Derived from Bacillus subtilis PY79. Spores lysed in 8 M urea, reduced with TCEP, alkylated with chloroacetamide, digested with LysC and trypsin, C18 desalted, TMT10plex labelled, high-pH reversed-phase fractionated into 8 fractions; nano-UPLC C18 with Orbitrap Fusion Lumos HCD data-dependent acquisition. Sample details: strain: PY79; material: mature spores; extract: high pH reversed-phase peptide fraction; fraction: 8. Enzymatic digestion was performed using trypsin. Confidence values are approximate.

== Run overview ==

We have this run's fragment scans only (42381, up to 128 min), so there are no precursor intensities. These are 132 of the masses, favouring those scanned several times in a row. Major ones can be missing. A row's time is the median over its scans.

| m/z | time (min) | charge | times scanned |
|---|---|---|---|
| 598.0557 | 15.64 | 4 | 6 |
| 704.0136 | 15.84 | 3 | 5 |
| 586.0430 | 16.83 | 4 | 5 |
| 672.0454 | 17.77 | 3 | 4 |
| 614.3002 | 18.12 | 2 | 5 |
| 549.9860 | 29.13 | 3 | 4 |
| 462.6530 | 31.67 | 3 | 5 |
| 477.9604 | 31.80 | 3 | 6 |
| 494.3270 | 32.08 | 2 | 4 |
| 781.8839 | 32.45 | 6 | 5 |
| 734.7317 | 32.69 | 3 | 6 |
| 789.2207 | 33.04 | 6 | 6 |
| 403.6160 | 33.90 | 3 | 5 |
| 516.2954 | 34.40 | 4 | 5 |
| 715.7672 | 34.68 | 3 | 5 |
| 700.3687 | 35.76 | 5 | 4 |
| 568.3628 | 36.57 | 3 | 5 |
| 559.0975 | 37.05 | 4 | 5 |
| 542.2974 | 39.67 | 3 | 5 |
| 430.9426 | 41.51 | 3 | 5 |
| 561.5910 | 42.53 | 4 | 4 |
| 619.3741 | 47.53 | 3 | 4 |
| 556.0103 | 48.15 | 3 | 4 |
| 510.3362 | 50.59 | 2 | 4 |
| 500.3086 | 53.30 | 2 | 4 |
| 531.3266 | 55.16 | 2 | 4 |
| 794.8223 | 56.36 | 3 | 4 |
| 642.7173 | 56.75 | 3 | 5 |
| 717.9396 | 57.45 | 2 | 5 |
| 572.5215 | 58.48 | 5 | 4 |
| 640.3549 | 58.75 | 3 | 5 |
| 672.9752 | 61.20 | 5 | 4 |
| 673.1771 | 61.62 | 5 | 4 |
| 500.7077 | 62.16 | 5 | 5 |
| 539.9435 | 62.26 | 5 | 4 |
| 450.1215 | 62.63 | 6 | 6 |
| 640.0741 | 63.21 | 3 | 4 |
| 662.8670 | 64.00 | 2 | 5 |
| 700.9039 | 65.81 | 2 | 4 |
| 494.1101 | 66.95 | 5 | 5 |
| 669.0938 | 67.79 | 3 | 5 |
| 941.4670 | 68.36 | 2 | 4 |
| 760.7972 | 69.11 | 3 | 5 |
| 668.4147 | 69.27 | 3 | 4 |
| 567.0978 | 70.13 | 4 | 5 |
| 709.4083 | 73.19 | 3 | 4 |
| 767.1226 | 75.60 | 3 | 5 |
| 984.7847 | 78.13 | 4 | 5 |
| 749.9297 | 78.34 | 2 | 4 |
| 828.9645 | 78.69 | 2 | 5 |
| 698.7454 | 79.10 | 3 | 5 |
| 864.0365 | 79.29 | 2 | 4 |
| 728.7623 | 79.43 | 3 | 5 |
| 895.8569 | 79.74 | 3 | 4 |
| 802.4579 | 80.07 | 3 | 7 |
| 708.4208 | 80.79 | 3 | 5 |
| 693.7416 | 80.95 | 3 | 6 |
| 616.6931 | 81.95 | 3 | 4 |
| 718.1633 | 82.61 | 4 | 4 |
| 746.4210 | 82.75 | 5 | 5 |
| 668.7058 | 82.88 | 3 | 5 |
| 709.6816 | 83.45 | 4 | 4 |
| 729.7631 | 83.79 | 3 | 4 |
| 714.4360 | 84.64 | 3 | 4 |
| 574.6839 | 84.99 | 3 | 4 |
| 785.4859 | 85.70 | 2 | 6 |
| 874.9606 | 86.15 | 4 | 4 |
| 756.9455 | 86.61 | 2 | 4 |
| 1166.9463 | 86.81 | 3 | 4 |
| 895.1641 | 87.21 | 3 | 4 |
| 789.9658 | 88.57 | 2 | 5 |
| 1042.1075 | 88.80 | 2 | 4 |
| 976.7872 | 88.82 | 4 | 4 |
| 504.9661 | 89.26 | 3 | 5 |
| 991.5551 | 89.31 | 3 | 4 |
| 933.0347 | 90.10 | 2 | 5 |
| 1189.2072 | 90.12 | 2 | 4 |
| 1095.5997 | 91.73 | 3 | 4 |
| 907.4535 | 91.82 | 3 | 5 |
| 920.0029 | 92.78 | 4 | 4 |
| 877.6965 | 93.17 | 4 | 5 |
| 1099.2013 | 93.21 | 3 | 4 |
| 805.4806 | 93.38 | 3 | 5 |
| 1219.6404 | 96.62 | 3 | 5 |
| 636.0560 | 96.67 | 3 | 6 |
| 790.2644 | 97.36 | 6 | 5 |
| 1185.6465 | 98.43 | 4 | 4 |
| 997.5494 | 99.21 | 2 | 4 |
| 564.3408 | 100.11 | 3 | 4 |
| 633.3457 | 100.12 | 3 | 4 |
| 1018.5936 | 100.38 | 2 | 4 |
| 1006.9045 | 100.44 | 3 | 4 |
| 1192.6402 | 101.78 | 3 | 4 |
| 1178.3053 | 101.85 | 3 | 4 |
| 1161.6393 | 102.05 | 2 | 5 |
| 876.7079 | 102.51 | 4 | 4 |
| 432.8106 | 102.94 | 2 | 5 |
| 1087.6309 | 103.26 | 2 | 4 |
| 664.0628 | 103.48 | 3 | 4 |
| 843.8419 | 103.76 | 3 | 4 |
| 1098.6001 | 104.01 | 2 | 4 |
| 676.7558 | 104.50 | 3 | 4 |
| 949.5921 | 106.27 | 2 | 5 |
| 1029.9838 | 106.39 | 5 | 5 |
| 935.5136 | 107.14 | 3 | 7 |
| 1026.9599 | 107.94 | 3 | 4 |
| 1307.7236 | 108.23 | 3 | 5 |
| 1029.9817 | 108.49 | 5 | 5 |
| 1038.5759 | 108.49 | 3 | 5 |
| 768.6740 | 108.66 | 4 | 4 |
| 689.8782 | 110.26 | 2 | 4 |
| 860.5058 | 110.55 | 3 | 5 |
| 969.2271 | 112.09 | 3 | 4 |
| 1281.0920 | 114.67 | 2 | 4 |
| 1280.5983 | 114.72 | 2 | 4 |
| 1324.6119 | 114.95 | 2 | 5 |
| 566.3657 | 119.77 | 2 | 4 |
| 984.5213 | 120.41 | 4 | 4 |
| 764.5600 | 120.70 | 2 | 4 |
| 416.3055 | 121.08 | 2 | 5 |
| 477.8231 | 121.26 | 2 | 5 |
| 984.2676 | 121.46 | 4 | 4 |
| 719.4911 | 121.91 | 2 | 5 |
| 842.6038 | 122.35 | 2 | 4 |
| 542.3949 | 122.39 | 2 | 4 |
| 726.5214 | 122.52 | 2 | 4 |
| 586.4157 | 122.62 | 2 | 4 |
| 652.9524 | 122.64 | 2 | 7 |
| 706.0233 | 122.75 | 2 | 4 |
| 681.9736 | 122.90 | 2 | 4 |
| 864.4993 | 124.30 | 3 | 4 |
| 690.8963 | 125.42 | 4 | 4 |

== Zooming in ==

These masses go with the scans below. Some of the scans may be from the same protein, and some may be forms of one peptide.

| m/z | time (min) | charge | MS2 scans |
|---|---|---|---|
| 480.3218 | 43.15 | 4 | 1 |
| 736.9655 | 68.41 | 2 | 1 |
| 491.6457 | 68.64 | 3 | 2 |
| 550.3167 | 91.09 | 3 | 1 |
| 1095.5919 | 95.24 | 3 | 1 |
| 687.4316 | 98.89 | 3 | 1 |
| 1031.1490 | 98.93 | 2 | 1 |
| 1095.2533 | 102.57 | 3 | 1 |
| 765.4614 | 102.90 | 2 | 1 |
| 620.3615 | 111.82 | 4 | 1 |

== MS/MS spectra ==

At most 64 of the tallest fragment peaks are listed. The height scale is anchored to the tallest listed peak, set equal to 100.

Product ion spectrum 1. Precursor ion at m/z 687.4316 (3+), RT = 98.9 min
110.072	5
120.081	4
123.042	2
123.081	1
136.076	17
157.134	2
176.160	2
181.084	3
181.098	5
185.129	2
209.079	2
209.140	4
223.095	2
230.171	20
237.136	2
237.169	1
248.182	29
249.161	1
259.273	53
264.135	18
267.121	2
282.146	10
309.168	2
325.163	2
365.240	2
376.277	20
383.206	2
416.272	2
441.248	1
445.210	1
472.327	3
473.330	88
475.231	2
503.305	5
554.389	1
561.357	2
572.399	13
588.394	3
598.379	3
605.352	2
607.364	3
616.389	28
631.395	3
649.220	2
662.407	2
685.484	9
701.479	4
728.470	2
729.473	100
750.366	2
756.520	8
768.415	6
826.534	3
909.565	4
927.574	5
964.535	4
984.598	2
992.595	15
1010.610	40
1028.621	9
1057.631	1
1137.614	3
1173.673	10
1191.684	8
Top candidate: [TMT6plex]-SVSLLPTTYIAIVPK[TMT6plex], 0.99
Fragment ions:
Imm-Y	136.076
int(IA-CO)	157.134
int(IA)	185.129
whole tag	230.171
y2++	237.169
y1+	376.277
b2+	416.272
y2+	473.330
b3+	503.305
y3-H2O+	554.389
y3+	572.399
a4+	588.394
b4-H2O+	598.379
b4+	616.389
y4+	685.484
a5+	701.479
b5+	729.473
y5+	756.520
b6+	826.534
b7-H2O+	909.565
b7+	927.574
b8-H2O+	1010.610
b8+	1028.621
b9-H2O+	1173.673
b9+	1191.684

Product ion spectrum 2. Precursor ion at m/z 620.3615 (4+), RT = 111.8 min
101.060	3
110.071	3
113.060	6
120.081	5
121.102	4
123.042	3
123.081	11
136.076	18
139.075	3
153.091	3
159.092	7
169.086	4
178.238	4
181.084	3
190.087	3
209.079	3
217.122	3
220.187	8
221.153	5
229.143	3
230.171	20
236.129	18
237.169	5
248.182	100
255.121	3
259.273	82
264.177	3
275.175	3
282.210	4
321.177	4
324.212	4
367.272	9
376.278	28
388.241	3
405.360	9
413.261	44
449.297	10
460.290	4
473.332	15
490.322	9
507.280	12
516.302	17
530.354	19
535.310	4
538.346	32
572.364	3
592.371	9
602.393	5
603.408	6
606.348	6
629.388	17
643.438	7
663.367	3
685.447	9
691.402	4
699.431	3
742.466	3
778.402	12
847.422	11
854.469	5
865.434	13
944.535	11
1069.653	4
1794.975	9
Top candidate: [TMT6plex]-SAQILSDLTNYTSIVLGPK[TMT6plex], 0.99
Fragment ions:
Imm-Y	136.076
whole tag	230.171
y2++	237.169
y1+	376.278
b2+	388.241
y2+	473.332
b3+	516.302
y3+	530.354
b4+	629.388
y4+	643.438
b5+	742.466
b7+	944.535

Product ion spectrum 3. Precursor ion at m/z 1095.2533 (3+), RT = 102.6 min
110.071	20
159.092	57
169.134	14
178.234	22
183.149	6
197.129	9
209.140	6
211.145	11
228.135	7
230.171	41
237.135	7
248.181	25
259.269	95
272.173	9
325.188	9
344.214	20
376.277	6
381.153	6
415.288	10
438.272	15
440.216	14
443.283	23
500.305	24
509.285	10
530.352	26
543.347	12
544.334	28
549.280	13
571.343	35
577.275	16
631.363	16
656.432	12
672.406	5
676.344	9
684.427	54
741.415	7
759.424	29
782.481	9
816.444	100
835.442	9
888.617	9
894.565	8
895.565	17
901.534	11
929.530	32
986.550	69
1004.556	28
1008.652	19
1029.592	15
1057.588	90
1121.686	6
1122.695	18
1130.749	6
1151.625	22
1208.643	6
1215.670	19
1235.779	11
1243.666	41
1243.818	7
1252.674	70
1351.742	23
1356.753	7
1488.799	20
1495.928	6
Top candidate: [TMT6plex]-NVTSQGIGAWIPVQDHVTFGFQLSSLPR, 0.99
Fragment ions:
Imm-H	110.071
Imm-W	159.092
int(PV-CO)	169.134
int(IP-CO)	183.149
int(PV)	197.129
int(HV-CO)	209.140
int(IP)	211.145
y4-NH3++	228.135
whole tag	230.171
int(HV)	237.135
y2+	272.173
int(PVQ)	325.188
b1+	344.214
int(QDH)	381.153
a2+	415.288
int(IPVQ)	438.272
int(PVQD)	440.216
b2+	443.283
b3+	544.334
int(PVQDH)	577.275
b4+	631.363
y6+	672.406
int(PVQDHV)	676.344
b5-H2O+	741.415
b5+	759.424
b6+	816.444
a7+	901.534
b7+	929.530
b8+	986.550
y9+	1004.556
a9+	1029.592
b9+	1057.588
y10+	1151.625
a10+	1215.670
b10+	1243.666
y11+	1252.674
y12+	1351.742
b11+	1356.753
y13+	1488.799

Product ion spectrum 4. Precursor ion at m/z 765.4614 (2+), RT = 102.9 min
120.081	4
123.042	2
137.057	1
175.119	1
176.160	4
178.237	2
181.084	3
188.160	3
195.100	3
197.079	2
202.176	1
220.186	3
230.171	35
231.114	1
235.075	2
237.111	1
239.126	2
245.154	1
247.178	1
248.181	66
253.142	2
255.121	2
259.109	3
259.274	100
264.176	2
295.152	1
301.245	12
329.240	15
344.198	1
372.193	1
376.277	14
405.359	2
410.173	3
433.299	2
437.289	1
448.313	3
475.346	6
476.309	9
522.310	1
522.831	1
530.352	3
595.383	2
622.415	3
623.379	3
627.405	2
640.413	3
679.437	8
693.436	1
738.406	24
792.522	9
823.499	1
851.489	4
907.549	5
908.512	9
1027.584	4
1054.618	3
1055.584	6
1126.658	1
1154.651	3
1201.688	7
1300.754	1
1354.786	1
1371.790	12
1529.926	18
Top candidate: [TMT6plex]-VFFDLGFVK[TMT6plex], 0.99
Fragment ions:
Imm-F	120.081
whole tag	230.171
a1+	301.245
b1+	329.240
y1+	376.277
int(FFD)	410.173
a2+	448.313
y2+	475.346
b2+	476.309
a3+	595.383
y3+	622.415
b3+	623.379
y4+	679.437
b4+	738.406
y5+	792.522
a5+	823.499
b5+	851.489
y6+	907.549
b6+	908.512
a7+	1027.584
y7+	1054.618
b7+	1055.584
a8+	1126.658
b8+	1154.651
y8+	1201.688
prec+	1529.926

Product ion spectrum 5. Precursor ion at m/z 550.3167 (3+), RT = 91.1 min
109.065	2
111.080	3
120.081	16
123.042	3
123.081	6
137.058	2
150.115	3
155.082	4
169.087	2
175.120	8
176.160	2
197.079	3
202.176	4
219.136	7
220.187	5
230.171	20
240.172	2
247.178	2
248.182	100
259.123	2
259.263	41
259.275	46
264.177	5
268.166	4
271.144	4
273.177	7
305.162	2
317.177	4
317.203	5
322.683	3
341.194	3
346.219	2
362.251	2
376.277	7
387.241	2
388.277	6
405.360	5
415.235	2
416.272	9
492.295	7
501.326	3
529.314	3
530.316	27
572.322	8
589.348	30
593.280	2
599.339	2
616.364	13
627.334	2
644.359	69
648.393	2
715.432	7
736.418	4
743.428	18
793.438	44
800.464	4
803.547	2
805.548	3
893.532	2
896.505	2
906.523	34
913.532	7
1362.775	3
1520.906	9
Top candidate: [TMT6plex]-SVNNVLGFPGIFR, 0.99
Fragment ions:
Imm-F	120.081
int(PG)	155.082
y1+	175.120
whole tag	230.171
int(PGI)	268.166
y2-NH3+	305.162
b1+	317.203
a2+	388.277
int(LGFP)	415.235
b2+	416.272
y4+	492.295
b3+	530.316
y5-NH3+	572.322
y5+	589.348
a4+	616.364
b4-NH3+	627.334
b4+	644.359
a5+	715.432
y6+	736.418
b5+	743.428
y7+	793.438
b7-NH3+	896.505
y8+	906.523
b7+	913.532

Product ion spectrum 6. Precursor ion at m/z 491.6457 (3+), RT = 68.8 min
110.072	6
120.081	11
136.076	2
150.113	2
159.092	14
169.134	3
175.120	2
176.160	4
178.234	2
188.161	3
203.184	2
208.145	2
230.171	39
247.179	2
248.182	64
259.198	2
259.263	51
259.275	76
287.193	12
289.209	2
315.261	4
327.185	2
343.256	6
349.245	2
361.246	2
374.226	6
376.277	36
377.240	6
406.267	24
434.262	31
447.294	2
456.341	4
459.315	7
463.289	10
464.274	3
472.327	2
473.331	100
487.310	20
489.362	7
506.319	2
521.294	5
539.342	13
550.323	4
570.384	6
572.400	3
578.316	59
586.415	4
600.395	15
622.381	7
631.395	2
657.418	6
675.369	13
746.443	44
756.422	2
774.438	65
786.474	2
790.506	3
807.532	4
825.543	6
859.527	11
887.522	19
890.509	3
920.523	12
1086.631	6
Top candidate: [TMT6plex]-FSGGPVIIPK[TMT6plex], 0.99
Fragment ions:
Imm-F	120.081
whole tag	230.171
a1+	349.245
y1+	376.277
b1+	377.240
b2+	464.274
y2+	473.331
b3+	521.294
a4+	550.323
b4+	578.316
y3+	586.415
b5+	675.369
a6+	746.443
b6-H2O+	756.422
b6+	774.438
a7+	859.527
b7+	887.522

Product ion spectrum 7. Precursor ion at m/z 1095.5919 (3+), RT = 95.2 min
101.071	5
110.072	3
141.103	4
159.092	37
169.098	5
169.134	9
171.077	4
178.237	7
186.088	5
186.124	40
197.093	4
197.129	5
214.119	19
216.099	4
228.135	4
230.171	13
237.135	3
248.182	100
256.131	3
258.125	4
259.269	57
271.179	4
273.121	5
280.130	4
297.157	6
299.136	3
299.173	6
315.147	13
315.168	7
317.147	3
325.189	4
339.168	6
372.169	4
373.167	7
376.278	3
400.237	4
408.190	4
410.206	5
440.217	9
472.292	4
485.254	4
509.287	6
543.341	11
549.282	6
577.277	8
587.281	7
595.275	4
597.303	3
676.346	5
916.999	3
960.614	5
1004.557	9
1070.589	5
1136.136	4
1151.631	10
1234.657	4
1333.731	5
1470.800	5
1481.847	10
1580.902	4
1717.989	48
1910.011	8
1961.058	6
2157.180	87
Top candidate: [TMT6plex]-NVTSQGIGAWIPVQDHVTFGFQLSSLPR via the M+1 peak, 0.50
Fragment ions:
Imm-Q	101.071
Imm-H	110.072
Imm-W	159.092
y4-NH3++	228.135
whole tag	230.171
y4+	472.292
y9+	1004.557
y10+	1151.631
y22++	1234.657
y12-H2O+	1333.731
y27++	1470.800
y17-H2O+	1910.011

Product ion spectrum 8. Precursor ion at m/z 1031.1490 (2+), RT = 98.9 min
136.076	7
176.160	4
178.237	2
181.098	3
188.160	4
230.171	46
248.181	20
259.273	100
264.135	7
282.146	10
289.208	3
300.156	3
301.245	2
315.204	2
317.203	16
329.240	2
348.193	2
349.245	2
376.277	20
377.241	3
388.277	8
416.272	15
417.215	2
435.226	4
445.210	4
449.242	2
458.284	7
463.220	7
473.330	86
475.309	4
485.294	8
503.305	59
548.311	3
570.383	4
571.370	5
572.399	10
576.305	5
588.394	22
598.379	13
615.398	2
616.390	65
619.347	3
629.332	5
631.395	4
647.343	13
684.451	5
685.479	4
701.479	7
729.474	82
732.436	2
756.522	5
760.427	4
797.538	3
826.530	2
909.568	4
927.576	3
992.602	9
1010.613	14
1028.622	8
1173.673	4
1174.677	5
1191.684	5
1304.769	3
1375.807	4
Top candidate: [TMT6plex]-SVSLLPTTYIAIVPK[TMT6plex] via the M+1 peak, 0.99
Fragment ions:
Imm-Y	136.076
whole tag	230.171
int(PTT-H2O)	282.146
a1+	289.208
int(PTT)	300.156
b1+	317.203
int(YIA)	348.193
y1+	376.277
a2+	388.277
b2+	416.272
int(TYIA)	449.242
int(PTTY)	463.220
y2+	473.330
a3+	475.309
b3-H2O+	485.294
b3+	503.305
y3+	572.399
int(PTTYI)	576.305
a4+	588.394
b4-H2O+	598.379
b4+	616.390
int(PTTYIA)	647.343
y4+	685.479
a5+	701.479
b5+	729.474
y5+	756.522
b6+	826.530
b7-H2O+	909.568
b7+	927.576
b8-H2O+	1010.613
b8+	1028.622
b9-H2O+	1173.673
b9-H2O+ iso1	1174.677
b9+	1191.684
b10+	1304.769
b11+	1375.807

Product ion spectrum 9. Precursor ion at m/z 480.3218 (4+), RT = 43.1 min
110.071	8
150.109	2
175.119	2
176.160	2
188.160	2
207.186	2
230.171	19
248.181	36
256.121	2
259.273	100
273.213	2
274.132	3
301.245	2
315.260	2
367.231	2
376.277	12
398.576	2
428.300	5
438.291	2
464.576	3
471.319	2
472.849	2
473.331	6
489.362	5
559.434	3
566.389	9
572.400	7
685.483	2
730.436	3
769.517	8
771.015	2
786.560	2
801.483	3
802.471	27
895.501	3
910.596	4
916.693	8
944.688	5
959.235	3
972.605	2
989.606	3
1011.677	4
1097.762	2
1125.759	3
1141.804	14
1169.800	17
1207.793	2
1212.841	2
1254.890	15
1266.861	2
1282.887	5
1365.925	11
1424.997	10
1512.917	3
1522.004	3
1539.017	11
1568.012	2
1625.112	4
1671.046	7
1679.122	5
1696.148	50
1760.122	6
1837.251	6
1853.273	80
Top candidate: [TMT6plex]-K[TMT6plex]K[TMT6plex]PQLM[Oxidation]IK[TMT6plex], 0.90
Fragment ions:
whole tag	230.171
y1+	376.277
b5+++	428.300
b2++	472.849
y2+	489.362
a1+	559.434
y3-CH4SO+	572.400
y4-CH4SO+	685.483
y6-CH4SO+	910.596
a2+	916.693
b2+	944.688
a4+	1141.804
b4+	1169.800
a5+	1254.890
b5+	1282.887
b6-CH4SO+	1365.925

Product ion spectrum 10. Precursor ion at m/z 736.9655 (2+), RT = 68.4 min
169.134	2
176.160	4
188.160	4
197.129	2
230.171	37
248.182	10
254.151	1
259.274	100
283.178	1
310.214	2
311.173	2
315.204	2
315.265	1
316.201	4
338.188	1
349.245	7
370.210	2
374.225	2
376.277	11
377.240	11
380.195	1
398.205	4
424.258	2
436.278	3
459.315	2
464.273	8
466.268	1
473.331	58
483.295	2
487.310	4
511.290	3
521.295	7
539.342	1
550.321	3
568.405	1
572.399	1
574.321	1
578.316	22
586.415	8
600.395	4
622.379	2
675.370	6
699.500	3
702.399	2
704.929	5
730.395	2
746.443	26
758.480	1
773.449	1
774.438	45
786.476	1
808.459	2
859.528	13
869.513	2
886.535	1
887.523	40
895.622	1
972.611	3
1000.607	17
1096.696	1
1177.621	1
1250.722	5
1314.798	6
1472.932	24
Same neutral mass as scan 6, at another charge and at about the same time. Shared peaks include scan 6's b3+, b4+, b5+, b6+, b7+, y1+, y2+ and y3+.
Top candidate: [TMT6plex]-FSGGPVIIPK[TMT6plex], 0.99
Fragment ions:
int(PV-CO)	169.134
int(PV)	197.129
whole tag	230.171
int(GPV)	254.151
int(PVI)	310.214
int(GGPV)	311.173
a1+	349.245
y1+	376.277
b1+	377.240
a2+	436.278
b2+	464.273
y2+	473.331
b3+	521.295
a4+	550.321
y3-H2O+	568.405
b4+	578.316
y3+	586.415
b5+	675.370
y4+	699.500
a6+	746.443
b6+	774.438
a7+	859.528
b7-H2O+	869.513
b7+	887.523
y6+	895.622
a8+	972.611
b8+	1000.607
y9+	1096.696
prec+	1472.932

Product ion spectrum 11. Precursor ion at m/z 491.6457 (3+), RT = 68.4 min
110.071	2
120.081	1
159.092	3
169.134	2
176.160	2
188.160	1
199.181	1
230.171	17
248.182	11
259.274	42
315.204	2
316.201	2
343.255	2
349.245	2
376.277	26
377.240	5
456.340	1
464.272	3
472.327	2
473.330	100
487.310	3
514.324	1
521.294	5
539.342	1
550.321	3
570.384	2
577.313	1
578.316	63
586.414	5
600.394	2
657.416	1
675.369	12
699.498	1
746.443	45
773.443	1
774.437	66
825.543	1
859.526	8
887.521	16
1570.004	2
Same precursor as scan 6 and at about the same time. Shared peaks include that scan's b3+, b4+, b5+, b6+, b7+, y1+, y2+ and y3+.
Top candidate: [TMT6plex]-FSGGPVIIPK[TMT6plex], 0.99
Fragment ions:
Imm-F	120.081
whole tag	230.171
a1+	349.245
y1+	376.277
b1+	377.240
b2+	464.272
y2+	473.330
b3+	521.294
a4+	550.321
b4+	578.316
y3+	586.414
b5+	675.369
y4+	699.498
a6+	746.443
b6+	774.437
a7+	859.526
b7+	887.521

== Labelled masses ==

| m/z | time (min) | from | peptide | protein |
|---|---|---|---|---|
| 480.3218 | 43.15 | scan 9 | [TMT6plex]-K[TMT6plex]K[TMT6plex]PQLM[Oxidation]IK[TMT6plex] | recJ |
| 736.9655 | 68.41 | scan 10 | [TMT6plex]-FSGGPVIIPK[TMT6plex] | lutC |
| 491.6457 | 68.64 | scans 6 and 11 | [TMT6plex]-FSGGPVIIPK[TMT6plex] | lutC |
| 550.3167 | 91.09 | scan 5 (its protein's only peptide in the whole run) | [TMT6plex]-SVNNVLGFPGIFR | mleA (rests on one peptide) |
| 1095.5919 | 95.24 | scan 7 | [TMT6plex]-NVTSQGIGAWIPVQDHVTFGFQLSSLPR via the M+1 peak (uncertain) | yfkD, if the peptide is right |
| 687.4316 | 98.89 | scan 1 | [TMT6plex]-SVSLLPTTYIAIVPK[TMT6plex] | lutC |
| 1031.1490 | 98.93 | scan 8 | [TMT6plex]-SVSLLPTTYIAIVPK[TMT6plex] via the M+1 peak | lutC |
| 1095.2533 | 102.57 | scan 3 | [TMT6plex]-NVTSQGIGAWIPVQDHVTFGFQLSSLPR | yfkD |
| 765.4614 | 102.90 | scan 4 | [TMT6plex]-VFFDLGFVK[TMT6plex] | recJ |
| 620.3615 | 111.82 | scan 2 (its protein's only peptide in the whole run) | [TMT6plex]-SAQILSDLTNYTSIVLGPK[TMT6plex] | hrcA (rests on one peptide) |

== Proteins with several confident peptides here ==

- Scans 1, 6, 8, 10 and 11: 2 peptides of Lactate utilization protein C (lutC, O32259). These scans cover residues 85-94 and 164-178 of its 240 residues.
- Scans 4 and 9: 2 peptides of Single-stranded-DNA-specific exonuclease RecJ (recJ, O32044). These scans cover residues 551-558 and 713-721 of its 786 residues.